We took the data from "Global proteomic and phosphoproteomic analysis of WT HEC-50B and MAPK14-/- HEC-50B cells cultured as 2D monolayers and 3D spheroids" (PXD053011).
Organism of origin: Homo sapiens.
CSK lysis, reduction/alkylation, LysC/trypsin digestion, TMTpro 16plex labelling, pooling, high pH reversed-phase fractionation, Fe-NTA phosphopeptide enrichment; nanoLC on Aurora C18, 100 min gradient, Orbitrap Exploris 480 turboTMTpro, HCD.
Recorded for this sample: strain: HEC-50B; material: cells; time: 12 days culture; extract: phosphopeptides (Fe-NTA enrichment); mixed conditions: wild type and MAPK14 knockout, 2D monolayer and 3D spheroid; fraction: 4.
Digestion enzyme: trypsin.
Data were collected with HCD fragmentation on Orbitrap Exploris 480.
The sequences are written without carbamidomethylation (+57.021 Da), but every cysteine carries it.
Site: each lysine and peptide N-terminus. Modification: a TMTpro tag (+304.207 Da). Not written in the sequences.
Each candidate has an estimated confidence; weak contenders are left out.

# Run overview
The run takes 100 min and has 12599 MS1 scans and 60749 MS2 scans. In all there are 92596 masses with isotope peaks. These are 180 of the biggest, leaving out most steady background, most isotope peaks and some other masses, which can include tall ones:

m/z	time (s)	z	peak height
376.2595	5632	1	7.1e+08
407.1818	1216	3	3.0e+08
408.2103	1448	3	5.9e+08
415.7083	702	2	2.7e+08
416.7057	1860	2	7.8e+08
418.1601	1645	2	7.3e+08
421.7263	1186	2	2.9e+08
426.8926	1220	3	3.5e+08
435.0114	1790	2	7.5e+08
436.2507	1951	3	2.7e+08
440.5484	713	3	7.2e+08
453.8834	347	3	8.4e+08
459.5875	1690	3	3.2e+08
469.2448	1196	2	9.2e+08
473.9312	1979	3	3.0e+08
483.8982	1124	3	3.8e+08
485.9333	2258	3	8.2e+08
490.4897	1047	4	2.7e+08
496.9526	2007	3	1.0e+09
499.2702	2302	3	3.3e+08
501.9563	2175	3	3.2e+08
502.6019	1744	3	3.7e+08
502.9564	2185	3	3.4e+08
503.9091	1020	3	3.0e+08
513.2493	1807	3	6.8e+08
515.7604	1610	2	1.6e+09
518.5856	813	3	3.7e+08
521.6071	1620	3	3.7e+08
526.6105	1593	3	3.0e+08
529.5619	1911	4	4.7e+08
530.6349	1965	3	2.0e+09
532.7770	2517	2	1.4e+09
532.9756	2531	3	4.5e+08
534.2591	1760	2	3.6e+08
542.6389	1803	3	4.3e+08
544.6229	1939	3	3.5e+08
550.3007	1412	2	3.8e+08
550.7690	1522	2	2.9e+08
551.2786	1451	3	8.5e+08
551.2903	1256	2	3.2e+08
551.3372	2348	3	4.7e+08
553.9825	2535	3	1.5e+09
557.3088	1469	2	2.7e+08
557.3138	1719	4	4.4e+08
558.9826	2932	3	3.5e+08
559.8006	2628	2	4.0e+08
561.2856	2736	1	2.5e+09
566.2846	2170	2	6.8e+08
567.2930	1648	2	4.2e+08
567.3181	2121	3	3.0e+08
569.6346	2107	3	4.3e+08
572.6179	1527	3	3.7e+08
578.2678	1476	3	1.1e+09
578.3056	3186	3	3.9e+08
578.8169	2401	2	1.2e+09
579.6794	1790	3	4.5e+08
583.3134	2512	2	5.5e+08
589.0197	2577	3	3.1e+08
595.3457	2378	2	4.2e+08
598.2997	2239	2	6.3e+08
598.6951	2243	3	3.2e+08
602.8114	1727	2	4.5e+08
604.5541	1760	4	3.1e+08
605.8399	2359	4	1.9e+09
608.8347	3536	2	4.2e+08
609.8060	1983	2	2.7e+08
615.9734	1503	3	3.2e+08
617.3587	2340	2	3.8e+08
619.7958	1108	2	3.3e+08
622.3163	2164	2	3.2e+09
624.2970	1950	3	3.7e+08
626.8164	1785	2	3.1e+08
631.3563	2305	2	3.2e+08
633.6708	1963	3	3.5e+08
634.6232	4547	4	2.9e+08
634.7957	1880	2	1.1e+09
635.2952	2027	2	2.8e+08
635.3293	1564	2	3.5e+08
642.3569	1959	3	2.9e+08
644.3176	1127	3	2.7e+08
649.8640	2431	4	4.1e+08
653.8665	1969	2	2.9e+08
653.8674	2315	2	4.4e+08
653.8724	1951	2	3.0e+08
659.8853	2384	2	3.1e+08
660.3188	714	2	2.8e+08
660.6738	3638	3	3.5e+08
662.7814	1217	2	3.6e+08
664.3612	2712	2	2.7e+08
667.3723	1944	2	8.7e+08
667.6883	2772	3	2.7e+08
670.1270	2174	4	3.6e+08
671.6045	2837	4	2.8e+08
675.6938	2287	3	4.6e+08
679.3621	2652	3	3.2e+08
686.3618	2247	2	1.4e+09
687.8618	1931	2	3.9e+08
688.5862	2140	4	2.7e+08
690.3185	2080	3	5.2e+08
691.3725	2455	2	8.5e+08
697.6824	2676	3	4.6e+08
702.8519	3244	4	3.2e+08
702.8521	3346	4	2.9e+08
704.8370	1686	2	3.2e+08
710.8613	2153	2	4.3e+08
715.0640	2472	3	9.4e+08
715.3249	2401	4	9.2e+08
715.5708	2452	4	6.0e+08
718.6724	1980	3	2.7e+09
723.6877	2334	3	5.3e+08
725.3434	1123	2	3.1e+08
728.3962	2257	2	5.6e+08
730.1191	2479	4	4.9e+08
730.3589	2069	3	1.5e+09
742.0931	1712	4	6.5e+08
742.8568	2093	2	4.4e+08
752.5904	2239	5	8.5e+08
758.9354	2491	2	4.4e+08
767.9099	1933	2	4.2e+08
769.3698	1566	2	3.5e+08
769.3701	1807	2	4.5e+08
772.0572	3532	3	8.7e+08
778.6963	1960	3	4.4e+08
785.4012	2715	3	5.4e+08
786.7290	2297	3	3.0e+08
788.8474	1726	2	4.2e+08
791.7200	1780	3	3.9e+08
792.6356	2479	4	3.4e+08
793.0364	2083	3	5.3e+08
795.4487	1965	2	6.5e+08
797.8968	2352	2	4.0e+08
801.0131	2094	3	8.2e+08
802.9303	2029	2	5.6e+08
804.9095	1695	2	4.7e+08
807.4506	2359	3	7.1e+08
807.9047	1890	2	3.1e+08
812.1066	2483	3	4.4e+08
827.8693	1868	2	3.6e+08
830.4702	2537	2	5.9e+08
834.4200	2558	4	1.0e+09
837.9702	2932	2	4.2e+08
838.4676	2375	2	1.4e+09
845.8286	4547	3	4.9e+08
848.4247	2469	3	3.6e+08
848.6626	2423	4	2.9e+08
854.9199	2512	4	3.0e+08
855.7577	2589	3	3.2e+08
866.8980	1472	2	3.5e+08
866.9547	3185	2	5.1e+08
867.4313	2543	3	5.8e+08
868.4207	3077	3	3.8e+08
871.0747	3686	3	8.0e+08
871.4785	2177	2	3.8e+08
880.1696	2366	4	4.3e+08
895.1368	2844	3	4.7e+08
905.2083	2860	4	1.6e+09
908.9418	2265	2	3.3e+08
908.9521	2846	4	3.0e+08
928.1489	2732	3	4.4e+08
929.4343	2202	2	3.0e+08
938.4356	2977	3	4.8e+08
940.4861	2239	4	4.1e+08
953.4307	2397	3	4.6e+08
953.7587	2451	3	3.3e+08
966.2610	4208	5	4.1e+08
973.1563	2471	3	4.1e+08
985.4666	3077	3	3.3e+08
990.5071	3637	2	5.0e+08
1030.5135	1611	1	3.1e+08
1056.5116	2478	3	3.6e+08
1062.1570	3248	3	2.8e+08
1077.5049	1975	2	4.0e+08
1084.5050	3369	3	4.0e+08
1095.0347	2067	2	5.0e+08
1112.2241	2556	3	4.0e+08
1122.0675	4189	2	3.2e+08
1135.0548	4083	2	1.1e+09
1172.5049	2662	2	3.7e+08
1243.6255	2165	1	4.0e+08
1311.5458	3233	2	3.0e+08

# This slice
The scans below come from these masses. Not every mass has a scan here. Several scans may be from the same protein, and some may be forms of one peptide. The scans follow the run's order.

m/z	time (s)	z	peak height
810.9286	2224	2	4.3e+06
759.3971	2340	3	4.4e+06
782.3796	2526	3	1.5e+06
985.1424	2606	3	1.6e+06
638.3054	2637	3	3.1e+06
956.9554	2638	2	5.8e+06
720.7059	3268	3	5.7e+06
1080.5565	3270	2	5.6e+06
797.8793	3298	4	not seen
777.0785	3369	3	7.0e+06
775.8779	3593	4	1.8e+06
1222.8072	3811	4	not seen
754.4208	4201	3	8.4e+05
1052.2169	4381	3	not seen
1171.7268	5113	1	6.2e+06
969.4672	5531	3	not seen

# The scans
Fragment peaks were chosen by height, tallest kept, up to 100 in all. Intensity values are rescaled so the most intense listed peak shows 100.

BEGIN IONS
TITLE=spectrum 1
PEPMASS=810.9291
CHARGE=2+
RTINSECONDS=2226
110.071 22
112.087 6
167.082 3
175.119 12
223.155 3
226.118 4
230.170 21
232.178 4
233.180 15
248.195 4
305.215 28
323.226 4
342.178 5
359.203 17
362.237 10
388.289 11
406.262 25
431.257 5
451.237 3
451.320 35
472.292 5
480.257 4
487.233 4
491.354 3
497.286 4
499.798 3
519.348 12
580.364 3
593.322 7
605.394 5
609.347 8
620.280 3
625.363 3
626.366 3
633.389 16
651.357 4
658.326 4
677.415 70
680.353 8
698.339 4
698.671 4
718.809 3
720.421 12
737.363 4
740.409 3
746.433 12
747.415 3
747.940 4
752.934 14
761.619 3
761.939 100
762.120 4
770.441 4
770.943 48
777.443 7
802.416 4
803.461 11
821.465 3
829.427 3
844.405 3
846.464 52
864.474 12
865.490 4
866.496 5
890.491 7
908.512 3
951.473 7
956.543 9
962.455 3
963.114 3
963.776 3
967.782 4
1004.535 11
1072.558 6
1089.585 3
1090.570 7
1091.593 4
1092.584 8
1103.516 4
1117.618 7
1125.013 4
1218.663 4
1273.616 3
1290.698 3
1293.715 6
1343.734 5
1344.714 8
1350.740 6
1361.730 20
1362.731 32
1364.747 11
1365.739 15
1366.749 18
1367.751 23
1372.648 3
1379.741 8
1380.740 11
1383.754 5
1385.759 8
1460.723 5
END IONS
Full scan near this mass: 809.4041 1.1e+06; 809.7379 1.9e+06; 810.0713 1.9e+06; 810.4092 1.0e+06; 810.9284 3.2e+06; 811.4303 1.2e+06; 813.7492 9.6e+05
Plausible peptides:
1. TLNSGS(+79.97)PEK: 99%
Protein: Condensin-2 complex subunit D3 (NCAPD3, P42695)
Ions assigned: parent-H3PO4 2+ 761.939, y3 677.415, b6-H3PO4 846.464, y1 451.320, tag ion 305.215, b1 406.262, b3 633.389, b4 720.421, b2 519.348, y4-H3PO4 746.433, y7-H3PO4 1004.535, y5-H3PO4 803.461, b5 777.443, y8-H3PO4 1117.618, y6-H3PO4 890.491, b8-H3PO4 1072.558, a3 605.394, parent-NH3 2+ 802.416, y2 580.364, a2 491.354

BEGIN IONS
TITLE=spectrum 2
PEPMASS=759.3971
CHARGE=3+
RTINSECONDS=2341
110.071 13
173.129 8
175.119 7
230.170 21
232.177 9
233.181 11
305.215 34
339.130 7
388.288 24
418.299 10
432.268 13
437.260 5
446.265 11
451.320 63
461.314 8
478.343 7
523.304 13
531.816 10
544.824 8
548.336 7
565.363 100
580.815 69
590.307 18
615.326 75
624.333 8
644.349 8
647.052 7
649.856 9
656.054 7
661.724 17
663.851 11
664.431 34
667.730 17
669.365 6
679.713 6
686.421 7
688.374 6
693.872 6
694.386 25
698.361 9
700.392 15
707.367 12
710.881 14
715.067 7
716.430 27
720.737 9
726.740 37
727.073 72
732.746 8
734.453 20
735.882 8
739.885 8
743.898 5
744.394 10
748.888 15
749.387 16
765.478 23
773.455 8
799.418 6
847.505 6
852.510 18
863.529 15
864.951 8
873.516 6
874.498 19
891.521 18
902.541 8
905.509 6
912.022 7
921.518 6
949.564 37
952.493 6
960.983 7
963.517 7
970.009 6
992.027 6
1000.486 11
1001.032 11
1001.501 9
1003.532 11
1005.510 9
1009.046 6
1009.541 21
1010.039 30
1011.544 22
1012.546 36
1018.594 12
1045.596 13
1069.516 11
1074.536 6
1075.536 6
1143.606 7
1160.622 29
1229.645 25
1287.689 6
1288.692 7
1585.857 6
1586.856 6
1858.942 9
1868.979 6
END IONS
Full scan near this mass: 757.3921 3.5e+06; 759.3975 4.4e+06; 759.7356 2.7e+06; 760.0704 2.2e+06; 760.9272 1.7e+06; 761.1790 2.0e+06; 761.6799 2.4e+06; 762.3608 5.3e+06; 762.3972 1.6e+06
Plausible peptides:
1. LRESTPGDS(+79.97)PSTVNK: 99%
Protein: Ubiquitin-associated protein 2 (UBAP2, Q5T6F2)
Ions assigned: y2 565.363, b9-H3PO4 2+ 615.326, parent-H3PO4 3+ isotope 727.073, b8 2+ 580.815, y1 451.320, parent-H3PO4 3+ 726.740, y6 949.564, tag ion 305.215, y3 664.431, b8 1160.622, b9-H3PO4 1229.645, y4 765.478, b5-NH3 874.498, y5 852.510, b5 891.521, a5 863.529, b7 1045.596, b7 2+ 523.304, b11-H3PO4 2+ 707.367, y7-H3PO4 1018.594, b5 2+ 446.265, b10-H3PO4 2+ 663.851, b1 418.299, y10-H3PO4 2+ 644.349, b4-NH3 773.455, y2-NH3 548.336, b8-NH3 1143.606, b3-NH3 686.421, y10-H3PO4 isotope 1288.692, y10-H3PO4 1287.689, b5-H2O 873.516, b5-H2O 2+ 437.260

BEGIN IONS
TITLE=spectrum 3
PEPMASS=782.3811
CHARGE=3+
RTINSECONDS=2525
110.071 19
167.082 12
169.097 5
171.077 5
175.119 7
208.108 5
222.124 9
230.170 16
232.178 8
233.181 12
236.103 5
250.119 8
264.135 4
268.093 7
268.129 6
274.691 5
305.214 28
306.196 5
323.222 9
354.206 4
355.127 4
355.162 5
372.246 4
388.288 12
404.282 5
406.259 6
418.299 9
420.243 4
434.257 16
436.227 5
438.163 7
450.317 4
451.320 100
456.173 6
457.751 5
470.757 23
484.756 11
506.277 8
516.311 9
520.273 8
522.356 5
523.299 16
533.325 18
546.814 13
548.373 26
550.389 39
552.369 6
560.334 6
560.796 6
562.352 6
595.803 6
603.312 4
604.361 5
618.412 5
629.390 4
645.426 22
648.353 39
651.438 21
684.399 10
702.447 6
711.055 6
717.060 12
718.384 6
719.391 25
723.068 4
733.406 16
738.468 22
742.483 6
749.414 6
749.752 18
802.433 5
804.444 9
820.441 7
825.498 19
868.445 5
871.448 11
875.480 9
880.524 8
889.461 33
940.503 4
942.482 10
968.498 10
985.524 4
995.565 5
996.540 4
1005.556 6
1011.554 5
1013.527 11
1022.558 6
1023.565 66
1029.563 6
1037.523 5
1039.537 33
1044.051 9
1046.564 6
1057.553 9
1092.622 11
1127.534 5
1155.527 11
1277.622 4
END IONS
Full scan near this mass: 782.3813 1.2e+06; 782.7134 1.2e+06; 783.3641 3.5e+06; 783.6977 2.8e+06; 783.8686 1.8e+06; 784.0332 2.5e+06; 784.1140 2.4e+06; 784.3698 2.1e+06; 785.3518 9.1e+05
Plausible peptides:
1. EVDATS(+79.97)PAPS(+79.97)TSSTVK: 70%
2. EVDATS(+79.97)PAPST(+79.97)SSTVK: 25%
Protein: Gamma-interferon-inducible protein 16 (IFI16, Q16666)
Ions assigned under the best match: y1 451.320, b3 648.353, y2 550.389, b6-H3PO4 889.461, tag ion 305.214, b4 719.391, y4 738.468, y3 651.438, y5 825.498, b2 533.325, b1 434.257, y8-H3PO4 2+ 546.814, y8-H3PO4 1092.622, b8 1155.527, b8-H3PO4 1057.553, b5 820.441, y8 2+ 595.803, a1 406.259, y7-H3PO4 995.565, a8 1127.534, b5-H2O 802.433

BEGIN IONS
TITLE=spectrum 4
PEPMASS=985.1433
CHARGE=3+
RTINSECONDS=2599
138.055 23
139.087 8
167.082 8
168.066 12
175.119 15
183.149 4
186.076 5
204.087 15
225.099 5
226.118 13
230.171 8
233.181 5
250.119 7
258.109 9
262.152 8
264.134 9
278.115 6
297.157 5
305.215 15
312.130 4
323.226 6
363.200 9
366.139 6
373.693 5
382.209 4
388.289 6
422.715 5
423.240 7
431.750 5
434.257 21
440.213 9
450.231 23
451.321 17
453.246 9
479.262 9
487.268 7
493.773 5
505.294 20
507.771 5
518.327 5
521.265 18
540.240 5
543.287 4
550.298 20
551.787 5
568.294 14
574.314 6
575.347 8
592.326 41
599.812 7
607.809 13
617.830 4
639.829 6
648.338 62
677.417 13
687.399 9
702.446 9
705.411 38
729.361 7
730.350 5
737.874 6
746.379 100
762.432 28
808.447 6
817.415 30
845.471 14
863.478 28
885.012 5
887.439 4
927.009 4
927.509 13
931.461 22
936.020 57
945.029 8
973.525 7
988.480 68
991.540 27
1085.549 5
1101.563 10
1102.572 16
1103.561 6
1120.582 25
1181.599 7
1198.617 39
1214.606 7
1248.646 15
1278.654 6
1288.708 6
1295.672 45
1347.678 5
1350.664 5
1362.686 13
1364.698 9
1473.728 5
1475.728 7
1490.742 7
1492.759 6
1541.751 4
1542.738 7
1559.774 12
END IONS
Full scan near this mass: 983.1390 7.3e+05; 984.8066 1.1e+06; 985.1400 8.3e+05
Plausible peptides:
1. EASLGTQEQNQS(+79.97)PPLGNAPQASTSR at M+1: 99%
Protein: KN motif and ankyrin repeat domain-containing protein 4 (KANK4, Q5T7N3)
Ions assigned: y7 746.379, y10 988.480, y13 2+ 648.338, y13 1295.672, b3 592.326, y12 1198.617, b4 705.411, y8 817.415, b6 863.478, b5 762.432, b7 991.540, b8 1120.582, y4 450.231, y9 931.461, b1 434.257, b2 505.294, int(PPLGNA) 550.298, y5 521.265, b8-H2O 1102.572, b9 1248.646, tag ion 305.215, y1 175.119, b6-H2O 845.471, a4 677.417, b10 1362.686, int(PQ) 226.118, b12-H3PO4 1559.774, y11 1101.563, y3 363.200, int(PPLGN) 479.262, int(QE) 258.109, b4-H2O 687.399, int(PLGNA) 453.246, y14-H3PO4 1364.698, y2 262.152, y12 2+ 599.812, b7-H2O 973.525, b11 1490.742, y12-NH3 1181.599, y13-NH3 1278.654, b8-NH3 1103.561, y15-H3PO4 1492.759, b3-H2O 574.314, y13-NH3 2+ 639.829, b11-NH3 1473.728, int(APQ) 297.157, y7 2+ 373.693, int(PLGN) 382.209

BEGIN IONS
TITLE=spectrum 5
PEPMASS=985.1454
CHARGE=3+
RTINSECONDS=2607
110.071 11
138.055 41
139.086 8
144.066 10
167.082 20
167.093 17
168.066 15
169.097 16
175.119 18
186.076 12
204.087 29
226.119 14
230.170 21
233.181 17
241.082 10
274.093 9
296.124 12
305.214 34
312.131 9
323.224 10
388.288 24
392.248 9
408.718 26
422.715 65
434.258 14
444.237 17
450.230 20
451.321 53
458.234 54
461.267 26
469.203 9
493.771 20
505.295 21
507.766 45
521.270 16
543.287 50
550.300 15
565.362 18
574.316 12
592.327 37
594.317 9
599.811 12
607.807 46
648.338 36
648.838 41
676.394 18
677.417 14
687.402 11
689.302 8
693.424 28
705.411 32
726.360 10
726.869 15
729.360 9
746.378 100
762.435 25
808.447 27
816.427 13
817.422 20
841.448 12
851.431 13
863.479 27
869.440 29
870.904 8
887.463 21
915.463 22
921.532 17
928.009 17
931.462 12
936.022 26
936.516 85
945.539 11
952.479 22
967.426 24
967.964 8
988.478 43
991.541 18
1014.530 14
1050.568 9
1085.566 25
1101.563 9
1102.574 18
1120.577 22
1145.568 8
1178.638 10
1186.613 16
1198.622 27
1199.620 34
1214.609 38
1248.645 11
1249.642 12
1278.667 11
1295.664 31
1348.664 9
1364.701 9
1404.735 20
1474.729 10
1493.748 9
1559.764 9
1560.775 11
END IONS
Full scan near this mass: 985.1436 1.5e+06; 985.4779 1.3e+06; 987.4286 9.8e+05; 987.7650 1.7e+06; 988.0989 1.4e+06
Plausible peptides:
1. EASLGTQEQNQS(+79.97)PPLGNAPQASTSR at M+1: 98%
Protein: KN motif and ankyrin repeat domain-containing protein 4 (KANK4, Q5T7N3)
Ions assigned: y7 746.378, y10 988.478, y13 2+ isotope 648.838, b3 592.327, y13 2+ 648.338, tag ion 305.214, y12 isotope 1199.620, b4 705.411, y13 1295.664, y12 1198.622, b6 863.479, b5 762.435, b8 1120.577, b2 505.295, y4 450.230, y8 817.422, b7 991.541, y1 175.119, b8-H2O 1102.574, y5 521.270, int(PPLGNA) 550.300, b1 434.258, a4 677.417, y9 931.462, b9 isotope 1249.642, y12 2+ 599.811, b3-H2O 574.316, b9 1248.645, b12-H3PO4 isotope 1560.775, b4-H2O 687.402, y11 1101.563, y14-H3PO4 1364.701, b12-H3PO4 1559.764, y7-NH3 729.360

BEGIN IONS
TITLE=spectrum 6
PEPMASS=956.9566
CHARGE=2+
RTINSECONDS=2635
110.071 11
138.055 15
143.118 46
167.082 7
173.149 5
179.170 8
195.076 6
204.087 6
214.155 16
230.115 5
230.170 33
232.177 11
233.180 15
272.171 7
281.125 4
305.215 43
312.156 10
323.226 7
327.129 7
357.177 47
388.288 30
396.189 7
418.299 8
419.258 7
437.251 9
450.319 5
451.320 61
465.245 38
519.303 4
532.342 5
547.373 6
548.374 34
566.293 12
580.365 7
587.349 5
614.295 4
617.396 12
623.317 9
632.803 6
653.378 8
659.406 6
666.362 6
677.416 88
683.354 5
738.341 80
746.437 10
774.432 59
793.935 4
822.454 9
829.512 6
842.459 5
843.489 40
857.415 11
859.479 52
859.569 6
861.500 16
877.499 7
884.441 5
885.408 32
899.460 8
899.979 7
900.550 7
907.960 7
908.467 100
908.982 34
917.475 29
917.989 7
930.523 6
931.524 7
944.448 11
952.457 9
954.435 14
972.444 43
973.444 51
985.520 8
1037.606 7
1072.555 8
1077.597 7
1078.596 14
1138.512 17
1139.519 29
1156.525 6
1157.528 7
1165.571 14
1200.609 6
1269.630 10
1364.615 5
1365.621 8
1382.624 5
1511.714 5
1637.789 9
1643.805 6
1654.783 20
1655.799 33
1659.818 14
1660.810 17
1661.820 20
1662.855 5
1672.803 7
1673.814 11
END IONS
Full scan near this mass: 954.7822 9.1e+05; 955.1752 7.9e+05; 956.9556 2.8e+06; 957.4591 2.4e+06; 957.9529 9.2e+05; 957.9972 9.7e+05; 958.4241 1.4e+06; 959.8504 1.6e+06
Plausible peptides:
1. CTGDFSPS(+79.97)PEK: 98%
Protein: Protein TASOR 2 (TASOR2, Q5VWN6)
Ions assigned: y3 677.416, b4 738.341, y1 451.320, b6 isotope 973.444, b6 972.444, tag ion 305.215, y5-H3PO4 843.489, b1 465.245, b5 885.408, b8-H3PO4 1138.512, b6-H2O 954.435, b2 566.293, a5 857.415, a6 944.448, y4-H3PO4 746.437, b3 623.317, a1 437.251, y7-H3PO4 1077.597, parent-H3PO4 2+ 907.960, y2 580.365, y6-H3PO4 isotope 931.524, y6-H3PO4 930.523, y3-H2O 659.406, b10-H3PO4 1364.615

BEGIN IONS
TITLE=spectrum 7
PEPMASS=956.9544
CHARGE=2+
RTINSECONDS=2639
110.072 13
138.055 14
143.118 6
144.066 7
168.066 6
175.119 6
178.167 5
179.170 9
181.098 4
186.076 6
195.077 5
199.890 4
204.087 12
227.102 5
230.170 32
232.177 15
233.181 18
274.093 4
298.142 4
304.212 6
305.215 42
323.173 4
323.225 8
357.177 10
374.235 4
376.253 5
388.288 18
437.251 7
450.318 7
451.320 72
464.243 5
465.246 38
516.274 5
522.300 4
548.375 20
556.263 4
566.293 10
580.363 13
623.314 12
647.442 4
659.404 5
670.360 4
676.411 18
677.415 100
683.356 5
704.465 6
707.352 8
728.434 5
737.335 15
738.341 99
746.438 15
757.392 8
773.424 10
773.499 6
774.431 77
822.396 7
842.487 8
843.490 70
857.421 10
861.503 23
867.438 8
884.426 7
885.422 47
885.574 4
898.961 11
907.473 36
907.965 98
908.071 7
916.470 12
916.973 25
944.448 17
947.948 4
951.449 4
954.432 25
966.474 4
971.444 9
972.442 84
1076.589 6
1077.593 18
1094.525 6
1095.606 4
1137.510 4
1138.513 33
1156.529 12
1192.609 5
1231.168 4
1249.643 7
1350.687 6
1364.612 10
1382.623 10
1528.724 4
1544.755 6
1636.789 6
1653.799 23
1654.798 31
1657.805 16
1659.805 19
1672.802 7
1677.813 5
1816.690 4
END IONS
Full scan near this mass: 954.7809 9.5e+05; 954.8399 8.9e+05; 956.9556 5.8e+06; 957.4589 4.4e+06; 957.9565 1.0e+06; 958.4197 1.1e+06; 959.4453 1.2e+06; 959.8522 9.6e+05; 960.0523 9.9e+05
Same precursor as scan 6 and at about the same time. Recurring here: that scan's b1, b2, b3, b4, b6, y1, y2 and y3.
Plausible peptides:
1. CTGDFSPS(+79.97)PEK: 99%
Protein: Protein TASOR 2 (TASOR2, Q5VWN6)
Ions assigned: y3 677.415, b4 738.341, parent-H3PO4 2+ 907.965, b6 972.442, y1 451.320, y5-H3PO4 843.490, tag ion 305.215, b1 465.246, b8-H3PO4 1138.513, b6-H2O 954.432, y7-H3PO4 1077.593, a6 944.448, y4-H3PO4 746.438, y2 580.363, b3 623.314, b2 566.293, b10-H3PO4 1364.612, a1 437.251, y9-H3PO4 1249.643, y10-H3PO4 1350.687, int(PE) 227.102, y8-H3PO4 1192.609, y3-H2O 659.404, parent-H2O 2+ 947.948

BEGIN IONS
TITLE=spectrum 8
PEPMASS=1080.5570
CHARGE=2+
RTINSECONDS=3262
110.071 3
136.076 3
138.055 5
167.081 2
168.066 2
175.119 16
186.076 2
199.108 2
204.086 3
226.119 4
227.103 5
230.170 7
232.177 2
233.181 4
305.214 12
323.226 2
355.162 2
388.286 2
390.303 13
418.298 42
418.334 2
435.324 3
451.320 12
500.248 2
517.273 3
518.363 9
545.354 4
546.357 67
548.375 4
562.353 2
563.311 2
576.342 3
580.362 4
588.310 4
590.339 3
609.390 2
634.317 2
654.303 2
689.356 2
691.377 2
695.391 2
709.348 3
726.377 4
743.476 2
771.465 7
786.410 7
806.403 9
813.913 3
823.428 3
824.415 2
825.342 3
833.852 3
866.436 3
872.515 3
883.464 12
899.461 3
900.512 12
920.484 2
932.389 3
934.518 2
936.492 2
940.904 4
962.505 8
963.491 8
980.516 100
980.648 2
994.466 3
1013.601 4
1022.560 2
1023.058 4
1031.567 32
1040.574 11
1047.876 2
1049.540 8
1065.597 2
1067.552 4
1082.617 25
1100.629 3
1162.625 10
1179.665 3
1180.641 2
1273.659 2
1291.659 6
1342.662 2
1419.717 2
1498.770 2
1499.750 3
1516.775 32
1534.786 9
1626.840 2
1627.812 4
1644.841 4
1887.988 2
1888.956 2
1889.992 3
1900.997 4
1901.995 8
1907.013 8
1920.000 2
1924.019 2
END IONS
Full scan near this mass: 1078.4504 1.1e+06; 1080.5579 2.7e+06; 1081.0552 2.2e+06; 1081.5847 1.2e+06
Plausible peptides:
1. LQPQEIS(+79.97)PPPTANLDR: 99%
Protein: Focal adhesion kinase 1 (PTK2, Q05397)
Ions assigned: y9 980.516, b2 546.357, b1 418.298, parent-H3PO4 2+ 1031.567, y14-H3PO4 1516.775, b7-H3PO4 1082.617, y1 175.119, a1 390.303, y8 883.464, tag ion 305.214, b5 900.512, y11-H3PO4 1162.625, a2 518.363, y9-NH3 963.491, y9-H2O 962.505, y10-H3PO4 1049.540, b4 771.465, y7 786.410, y12-H3PO4 1291.659, y15-H3PO4 1644.841, b6 1013.601, y5 588.310, int(QP) 226.119, a5 872.515, y8-NH3 866.436, y4 517.273, b8-H3PO4 1179.665, y13-H3PO4 1419.717, y6 689.356, int(PQE) 355.162, y4-NH3 500.248, int(PT) 199.108, a4 743.476

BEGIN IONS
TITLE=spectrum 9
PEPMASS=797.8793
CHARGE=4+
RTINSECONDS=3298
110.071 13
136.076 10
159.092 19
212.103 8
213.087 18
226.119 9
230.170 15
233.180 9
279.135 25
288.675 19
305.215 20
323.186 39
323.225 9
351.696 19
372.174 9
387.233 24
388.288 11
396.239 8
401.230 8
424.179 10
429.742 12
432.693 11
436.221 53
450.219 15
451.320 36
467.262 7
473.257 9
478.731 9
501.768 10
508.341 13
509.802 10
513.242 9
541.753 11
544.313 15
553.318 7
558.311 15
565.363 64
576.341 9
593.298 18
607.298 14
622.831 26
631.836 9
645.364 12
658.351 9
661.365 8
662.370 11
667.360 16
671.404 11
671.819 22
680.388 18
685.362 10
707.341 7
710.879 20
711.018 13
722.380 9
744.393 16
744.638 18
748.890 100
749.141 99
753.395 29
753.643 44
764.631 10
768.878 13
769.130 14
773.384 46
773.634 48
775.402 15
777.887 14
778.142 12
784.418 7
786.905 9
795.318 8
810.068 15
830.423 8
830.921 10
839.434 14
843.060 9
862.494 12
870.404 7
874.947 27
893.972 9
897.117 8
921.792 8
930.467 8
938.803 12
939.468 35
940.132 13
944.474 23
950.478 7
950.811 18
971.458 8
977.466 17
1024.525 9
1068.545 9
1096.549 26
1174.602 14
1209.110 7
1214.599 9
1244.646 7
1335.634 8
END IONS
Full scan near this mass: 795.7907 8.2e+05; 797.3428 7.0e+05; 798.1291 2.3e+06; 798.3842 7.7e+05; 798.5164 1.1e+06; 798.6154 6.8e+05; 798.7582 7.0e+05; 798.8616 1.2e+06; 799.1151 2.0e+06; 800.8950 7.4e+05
Plausible peptides:
1. RDS(+79.97)GVGSGLEAQESWERLS(+79.97)DGGK: 95%
Protein: Sterol regulatory element-binding protein cleavage-activating protein (SCAP, Q12770)
Ions assigned: y3 565.363, parent-H3PO4 4+ isotope 773.634, parent-H3PO4 4+ 773.384, b3-H3PO4 2+ 323.186, y1 451.320, y14-H3PO4 2+ 939.468, y13-H3PO4 2+ 874.947, b10-H3PO4 2+ 622.831, y18-H3PO4 2+ 1096.549, b10 2+ 671.819, y10-H3PO4 2+ 710.879, tag ion 305.215, b2 2+ 288.675, immonium W 159.092, b4-H3PO4 2+ 351.696, y4 680.388, y9-H3PO4 2+ 667.360, b5 2+ 450.219, b9-H3PO4 2+ 558.311, y11-H3PO4 2+ 775.402, y12-H3PO4 2+ 839.434, b9 2+ 607.298, y20-H3PO4 2+ 1174.602, y2 508.341, b3-H3PO4 645.364, b6-H3PO4 2+ 429.742, y6-H3PO4 862.494, b8-H2O 2+ 541.753, b14-H3PO4 2+ isotope 830.921, y7-H3PO4 2+ 509.802, b8-H3PO4 2+ 501.768, b6 2+ 478.731, b7-H3PO4 2+ 473.257, b13-H3PO4 2+ 786.905, b2 576.341, b3 2+ 372.174, y16-H3PO4 2+ 1024.525, b7-H2O 2+ 513.242, b12-H3PO4 2+ 722.380, b11-H3PO4 2+ 658.351, b5-H3PO4 2+ 401.230, b14-H3PO4 2+ 830.423, b14-H2O 2+ 870.404, b11 2+ 707.341, b10-H3PO4 1244.646

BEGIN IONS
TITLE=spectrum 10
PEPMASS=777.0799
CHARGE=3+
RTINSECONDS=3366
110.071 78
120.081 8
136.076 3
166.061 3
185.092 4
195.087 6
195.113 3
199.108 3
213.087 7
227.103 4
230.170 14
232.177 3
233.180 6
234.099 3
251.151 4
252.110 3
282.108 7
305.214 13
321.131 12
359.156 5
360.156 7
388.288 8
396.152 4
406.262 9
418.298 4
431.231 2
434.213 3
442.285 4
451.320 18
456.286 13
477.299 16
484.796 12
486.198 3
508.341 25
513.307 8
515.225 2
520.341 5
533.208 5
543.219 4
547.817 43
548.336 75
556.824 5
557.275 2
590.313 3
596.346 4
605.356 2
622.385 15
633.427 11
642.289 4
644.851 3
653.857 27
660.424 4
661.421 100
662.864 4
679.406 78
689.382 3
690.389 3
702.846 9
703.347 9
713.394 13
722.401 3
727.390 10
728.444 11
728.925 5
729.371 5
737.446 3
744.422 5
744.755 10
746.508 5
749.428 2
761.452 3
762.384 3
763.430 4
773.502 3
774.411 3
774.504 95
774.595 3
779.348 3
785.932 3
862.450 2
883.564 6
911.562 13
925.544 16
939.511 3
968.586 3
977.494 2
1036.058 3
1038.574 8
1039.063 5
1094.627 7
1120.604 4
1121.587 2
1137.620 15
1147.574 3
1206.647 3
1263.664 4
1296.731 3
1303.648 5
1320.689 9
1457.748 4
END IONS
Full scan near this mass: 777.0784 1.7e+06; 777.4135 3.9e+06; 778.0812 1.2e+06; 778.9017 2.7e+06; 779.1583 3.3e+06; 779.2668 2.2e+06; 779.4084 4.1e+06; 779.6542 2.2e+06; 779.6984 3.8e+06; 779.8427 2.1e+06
Plausible peptides:
1. TAAILHGGS(+79.97)PDFVGNGK: 99%
Protein: eIF-2-alpha kinase GCN2 (EIF2AK4, Q9P2K8)
Ions assigned: b4 661.421, b5 774.504, immonium H 110.071, y4 679.406, b3 548.336, b9-H3PO4 2+ 547.817, b11-H3PO4 2+ 653.857, y2 508.341, y1 451.320, y6 925.544, b2 477.299, y8 1137.620, y3 622.385, b6 911.562, tag ion 305.214, b6 2+ 456.286, b7 2+ 484.796, a4 633.427, b12-H3PO4 2+ 727.390, parent-H3PO4 3+ isotope 744.755, b1 406.262, b11 2+ isotope 703.347, b11 2+ 702.846, y11-H3PO4 1320.689, b8 2+ 513.307, immonium F 120.081, int(PDF) 360.156, int(PD) 213.087, b9-H3PO4 1094.627, a6 883.564, int(HG) 195.087, y12-H3PO4 2+ 729.371, a5 746.508, a3 520.341, parent-H3PO4 3+ 744.422, int(LH) 251.151, y10-H3PO4 1263.664, int(PD-CO) 185.092, y12-H3PO4 1457.748, b10-H3PO4 2+ 596.346, y8-NH3 1120.604, y9-H3PO4 1206.647, int(HGG) 252.110, b7 968.586, y5-NH3 761.452, b15-H3PO4 2+ 862.450, y3-NH3 605.356

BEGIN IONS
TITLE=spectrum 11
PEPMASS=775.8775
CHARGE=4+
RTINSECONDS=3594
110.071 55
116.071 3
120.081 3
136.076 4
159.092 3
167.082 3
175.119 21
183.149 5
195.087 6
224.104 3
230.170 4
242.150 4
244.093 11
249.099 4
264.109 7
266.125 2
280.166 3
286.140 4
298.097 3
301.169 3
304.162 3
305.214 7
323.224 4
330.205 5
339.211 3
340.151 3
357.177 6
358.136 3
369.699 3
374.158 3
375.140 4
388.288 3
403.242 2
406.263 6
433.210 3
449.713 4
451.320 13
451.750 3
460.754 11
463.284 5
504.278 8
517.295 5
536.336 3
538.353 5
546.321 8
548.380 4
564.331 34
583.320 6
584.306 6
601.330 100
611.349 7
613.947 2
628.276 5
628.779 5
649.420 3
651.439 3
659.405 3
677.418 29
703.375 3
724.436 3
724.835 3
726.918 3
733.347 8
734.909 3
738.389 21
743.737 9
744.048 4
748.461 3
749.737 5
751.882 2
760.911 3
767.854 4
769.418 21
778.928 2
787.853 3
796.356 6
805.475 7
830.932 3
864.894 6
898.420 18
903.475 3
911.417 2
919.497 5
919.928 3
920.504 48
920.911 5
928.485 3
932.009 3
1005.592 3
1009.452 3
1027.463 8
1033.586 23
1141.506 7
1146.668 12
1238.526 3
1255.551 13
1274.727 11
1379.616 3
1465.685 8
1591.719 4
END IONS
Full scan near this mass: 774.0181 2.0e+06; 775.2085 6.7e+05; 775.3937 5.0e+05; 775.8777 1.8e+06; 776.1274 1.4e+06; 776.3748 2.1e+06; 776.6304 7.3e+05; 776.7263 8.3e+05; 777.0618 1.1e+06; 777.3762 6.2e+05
Plausible peptides:
1. TGTLQDLIQHGS(+79.97)PINNECHPSLER: 99%
Protein: Protein TASOR 2 (TASOR2, Q5VWN6)
Ions assigned: y5 601.330, immonium H 110.071, b6 920.504, b3 564.331, b4 677.418, b7 1033.586, b12-H3PO4 2+ 769.418, y6 738.389, y1 175.119, y7 898.420, y10 1255.551, b8 1146.668, b9 1274.727, int(QD) 244.093, y12 2+ 733.347, y8 1027.463, y4 504.278, y12 1465.685, b3-H2O 546.321, y9 1141.506, tag ion 305.214, b5 805.475, y15-H3PO4 2+ 864.894, int(HG) 195.087, y5-H2O 583.320, b1 406.263, y5-NH3 584.306, int(LQD) 357.177, y10 2+ isotope 628.779, y10 2+ 628.276, b2 463.284, y14-H3PO4 1591.719, y7 2+ 449.713, y13-H3PO4 2+ 767.854, int(LQ) 242.150, y6 2+ 369.699, y8-H2O 1009.452, y5 2+ 301.169, int(CH) 298.097, int(NNE) 358.136, b4-H2O 659.405, b6-NH3 903.475, y12-NH3 2+ 724.835, y2 304.162, a7 1005.592, y10-NH3 1238.526, a3 536.336, a4 649.420, b11 2+ 734.909, int(QH) 266.125

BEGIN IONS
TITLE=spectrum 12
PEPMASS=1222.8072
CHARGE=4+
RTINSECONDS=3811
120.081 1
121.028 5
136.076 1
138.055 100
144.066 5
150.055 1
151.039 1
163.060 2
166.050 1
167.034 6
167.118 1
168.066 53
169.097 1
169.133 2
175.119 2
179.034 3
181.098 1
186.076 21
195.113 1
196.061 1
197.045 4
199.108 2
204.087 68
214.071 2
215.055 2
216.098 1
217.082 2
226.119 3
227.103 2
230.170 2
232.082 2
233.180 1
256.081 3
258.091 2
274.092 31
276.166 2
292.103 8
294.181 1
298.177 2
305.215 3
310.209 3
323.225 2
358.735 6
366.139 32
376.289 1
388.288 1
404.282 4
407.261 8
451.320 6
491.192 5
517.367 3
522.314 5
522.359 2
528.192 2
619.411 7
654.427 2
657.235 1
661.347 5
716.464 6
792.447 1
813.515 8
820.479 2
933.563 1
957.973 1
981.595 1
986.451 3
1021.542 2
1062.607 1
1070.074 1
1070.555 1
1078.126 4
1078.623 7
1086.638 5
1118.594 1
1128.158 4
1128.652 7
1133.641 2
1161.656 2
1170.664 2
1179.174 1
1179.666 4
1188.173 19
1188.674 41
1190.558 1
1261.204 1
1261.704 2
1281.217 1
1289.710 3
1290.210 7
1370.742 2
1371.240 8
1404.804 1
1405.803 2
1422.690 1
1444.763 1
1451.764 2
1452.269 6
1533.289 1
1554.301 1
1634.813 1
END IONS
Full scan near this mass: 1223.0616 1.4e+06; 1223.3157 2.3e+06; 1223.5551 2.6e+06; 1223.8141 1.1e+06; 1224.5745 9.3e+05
Plausible peptides:
1. VLHN(+2715.96)GTLAELQGLPHIR: 90%
Protein: Trophoblast glycoprotein (TPBG, Q13641)
Ions assigned: ox HexNAc fragment 138.055, ox HexNAc 204.087, ox HexNAc-2H2O 168.066, Y1 2+ isotope 1188.674, ox HexHexNAc 366.139, ox NeuAc-H2O 274.092, ox HexNAc-H2O 186.076, Y1 2+ 1188.173, ox NeuAc 292.103, Y2 2+ isotope 1290.210, Y4 2+ isotope 1452.269, ox HexNAc fragment 144.066, Y0 2+ 1086.638, y4 522.314, b1 404.282, b2 517.367, Y2 2+ 1289.710, tag ion 305.215, b3 654.427, y7 820.479, Y1+Fuc 2+ isotope 1261.704, y1 175.119, Y4 2+ 1451.764, y10 1133.641, Y3 2+ 1370.742, ox Hex2HexNAc 528.192, y13 isotope 1405.803, y8 933.563, y13 1404.804, Y1+Fuc 2+ 1261.204, a1 376.289, Y1 3+ 792.447, y9 1062.607, ox HexHexNAcNeuAc 657.235

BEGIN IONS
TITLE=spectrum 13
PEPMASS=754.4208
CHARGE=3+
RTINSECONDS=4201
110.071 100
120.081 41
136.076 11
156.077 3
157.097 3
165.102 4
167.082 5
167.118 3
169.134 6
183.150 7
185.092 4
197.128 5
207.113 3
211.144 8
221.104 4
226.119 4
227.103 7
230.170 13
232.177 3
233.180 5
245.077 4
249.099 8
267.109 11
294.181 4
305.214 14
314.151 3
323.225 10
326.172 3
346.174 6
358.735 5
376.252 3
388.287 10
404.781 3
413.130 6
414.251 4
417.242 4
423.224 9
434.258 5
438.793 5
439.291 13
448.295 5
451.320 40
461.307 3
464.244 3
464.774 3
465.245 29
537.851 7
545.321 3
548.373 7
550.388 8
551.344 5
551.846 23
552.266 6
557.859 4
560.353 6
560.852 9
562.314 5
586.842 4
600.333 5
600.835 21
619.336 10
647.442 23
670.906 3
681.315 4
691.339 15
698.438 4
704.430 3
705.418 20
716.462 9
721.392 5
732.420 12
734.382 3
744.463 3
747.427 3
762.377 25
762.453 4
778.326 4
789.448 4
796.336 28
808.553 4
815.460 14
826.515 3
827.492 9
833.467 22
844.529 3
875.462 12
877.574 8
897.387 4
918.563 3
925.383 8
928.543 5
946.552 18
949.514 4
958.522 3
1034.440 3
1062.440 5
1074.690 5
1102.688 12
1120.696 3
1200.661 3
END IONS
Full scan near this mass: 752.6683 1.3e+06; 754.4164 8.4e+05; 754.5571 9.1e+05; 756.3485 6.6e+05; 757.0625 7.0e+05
Plausible peptides:
1. EQGLTLPLYQS(+79.97)PVK: 99%
Protein: Breast cancer type 2 susceptibility protein (BRCA2, P51587)
Ions assigned: y1 451.320, y3 647.442, b5 833.467, b6 946.552, b5-H2O 815.460, tag ion 305.214, b4 732.420, immonium Y 136.076, b3 619.336, y4-H3PO4 716.462, y2 550.388, b6-H2O 928.543, y4-H3PO4 2+ 358.735, b1 434.258, b2 562.314, a6 918.563, a4 704.430

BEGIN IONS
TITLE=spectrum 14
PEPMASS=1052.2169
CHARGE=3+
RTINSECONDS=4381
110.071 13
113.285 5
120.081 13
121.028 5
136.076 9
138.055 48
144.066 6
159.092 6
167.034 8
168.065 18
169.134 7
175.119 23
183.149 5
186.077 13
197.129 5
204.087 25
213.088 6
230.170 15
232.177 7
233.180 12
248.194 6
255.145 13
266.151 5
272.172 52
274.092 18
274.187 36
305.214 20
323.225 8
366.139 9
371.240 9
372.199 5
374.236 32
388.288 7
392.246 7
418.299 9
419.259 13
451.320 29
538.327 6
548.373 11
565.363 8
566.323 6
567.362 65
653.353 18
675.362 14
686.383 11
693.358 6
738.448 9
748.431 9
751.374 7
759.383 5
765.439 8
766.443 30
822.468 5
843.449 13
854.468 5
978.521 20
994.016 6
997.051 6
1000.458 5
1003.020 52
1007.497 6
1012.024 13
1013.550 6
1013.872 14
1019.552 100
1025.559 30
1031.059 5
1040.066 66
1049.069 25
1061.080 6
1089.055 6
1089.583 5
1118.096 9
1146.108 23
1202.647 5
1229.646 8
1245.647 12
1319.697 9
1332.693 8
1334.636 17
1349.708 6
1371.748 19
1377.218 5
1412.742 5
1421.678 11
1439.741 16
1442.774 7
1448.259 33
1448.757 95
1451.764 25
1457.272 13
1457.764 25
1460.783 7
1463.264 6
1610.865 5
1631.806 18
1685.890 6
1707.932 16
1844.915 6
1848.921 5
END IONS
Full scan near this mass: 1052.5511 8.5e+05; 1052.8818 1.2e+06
Plausible peptides:
1. NFSLPDSGARPPAAPPLQNWS(+79.97)PVVPR: 90%
Protein: KN motif and ankyrin repeat domain-containing protein 4 (KANK4, Q5T7N3)
Ions assigned: parent-H3PO4 3+ 1019.552, y20-H3PO4 2+ 1040.066, y5 567.362, y2 272.172, b4 766.443, y22-H3PO4 2+ 1146.108, y1 175.119, tag ion 305.214, b6 978.521, y12-H3PO4 1371.748, b3 653.353, b22-NH3 2+ 1334.636, y16-H3PO4 1707.932, b10 2+ 675.362, b14 2+ 843.449, y2-NH3 255.145, b1 419.259, immonium F 120.081, b21-H3PO4 2+ 1245.647, y12-H3PO4 2+ 686.383, y3 371.240, y25-H3PO4 2+ 1319.697, b4-H2O 748.431, a4 738.448, b19 2+ 1118.096, b10-NH3 1332.693, int(PV-CO) 169.134, b14 1685.890, b10 1349.708, immonium W 159.092, b18 2+ 1061.080, a2 538.327, b2 566.323, b17 2+ 997.051, y20 2+ 1089.055, int(PD) 213.088, int(PV) 197.129, y23-H3PO4 2+ 1202.647, y16-H3PO4 2+ 854.468, int(SGAR) 372.199, y7-H3PO4 822.468, int(PPA) 266.151, y15-H3PO4 1610.865

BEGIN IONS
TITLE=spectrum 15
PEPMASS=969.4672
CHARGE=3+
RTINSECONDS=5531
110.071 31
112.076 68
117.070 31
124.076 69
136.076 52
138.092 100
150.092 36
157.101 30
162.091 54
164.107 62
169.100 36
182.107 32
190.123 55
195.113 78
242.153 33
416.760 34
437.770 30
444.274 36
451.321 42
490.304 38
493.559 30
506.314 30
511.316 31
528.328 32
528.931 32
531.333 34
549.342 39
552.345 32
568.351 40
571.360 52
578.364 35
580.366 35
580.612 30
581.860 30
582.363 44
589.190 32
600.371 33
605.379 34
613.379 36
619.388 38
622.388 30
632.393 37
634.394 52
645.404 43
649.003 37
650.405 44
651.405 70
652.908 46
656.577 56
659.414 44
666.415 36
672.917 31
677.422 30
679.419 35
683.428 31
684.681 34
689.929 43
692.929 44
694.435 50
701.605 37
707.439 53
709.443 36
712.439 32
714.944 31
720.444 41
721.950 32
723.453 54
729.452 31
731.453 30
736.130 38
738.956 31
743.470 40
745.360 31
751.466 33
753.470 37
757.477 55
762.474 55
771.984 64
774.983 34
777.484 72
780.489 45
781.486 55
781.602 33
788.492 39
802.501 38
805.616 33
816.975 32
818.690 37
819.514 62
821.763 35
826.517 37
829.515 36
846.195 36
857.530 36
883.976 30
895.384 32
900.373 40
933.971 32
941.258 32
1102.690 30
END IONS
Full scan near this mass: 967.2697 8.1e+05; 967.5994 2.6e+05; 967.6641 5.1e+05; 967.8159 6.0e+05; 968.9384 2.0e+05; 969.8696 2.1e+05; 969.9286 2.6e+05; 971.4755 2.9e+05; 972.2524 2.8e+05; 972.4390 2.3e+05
Plausible peptides: unassigned

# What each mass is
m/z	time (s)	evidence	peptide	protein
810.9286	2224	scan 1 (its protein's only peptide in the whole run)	TLNSGS(+79.97)PEK	NCAPD3 (rests on one peptide)
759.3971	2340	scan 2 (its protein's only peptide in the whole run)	LRESTPGDS(+79.97)PSTVNK	UBAP2 (rests on one peptide)
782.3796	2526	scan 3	EVDATS(+79.97)PAPS(+79.97)TSSTVK (site uncertain)	IFI16
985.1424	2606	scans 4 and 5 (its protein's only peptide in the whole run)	EASLGTQEQNQS(+79.97)PPLGNAPQASTSR at M+1	KANK4 (rests on one peptide)
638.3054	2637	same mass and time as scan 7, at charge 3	CTGDFSPS(+79.97)PEK	TASOR2
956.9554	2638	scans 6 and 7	CTGDFSPS(+79.97)PEK	TASOR2
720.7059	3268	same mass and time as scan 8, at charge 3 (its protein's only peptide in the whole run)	LQPQEIS(+79.97)PPPTANLDR	PTK2 (rests on one peptide)
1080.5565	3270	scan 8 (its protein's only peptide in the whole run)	LQPQEIS(+79.97)PPPTANLDR	PTK2 (rests on one peptide)
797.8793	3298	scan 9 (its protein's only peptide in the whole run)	RDS(+79.97)GVGSGLEAQESWERLS(+79.97)DGGK	SCAP (rests on one peptide)
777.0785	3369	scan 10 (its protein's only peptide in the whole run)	TAAILHGGS(+79.97)PDFVGNGK	EIF2AK4 (rests on one peptide)
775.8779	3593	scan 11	TGTLQDLIQHGS(+79.97)PINNECHPSLER	TASOR2
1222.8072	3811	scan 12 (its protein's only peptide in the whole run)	VLHN(+2715.96)GTLAELQGLPHIR	TPBG (rests on one peptide)
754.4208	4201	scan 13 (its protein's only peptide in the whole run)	EQGLTLPLYQS(+79.97)PVK	BRCA2 (rests on one peptide)
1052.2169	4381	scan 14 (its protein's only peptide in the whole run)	NFSLPDSGARPPAAPPLQNWS(+79.97)PVVPR	KANK4 (rests on one peptide)
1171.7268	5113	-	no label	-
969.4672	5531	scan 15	no label	-

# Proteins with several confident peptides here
- Scans 4, 5 and 14: 2 peptides of KN motif and ankyrin repeat domain-containing protein 4 (KANK4, Q5T7N3). These scans cover residues 72-122 of its 995 residues.
- Scans 6, 7 and 11: 2 peptides of Protein TASOR 2 (TASOR2, Q5VWN6). These scans cover residues 1014-1037 and 1534-1544 of its 2430 residues.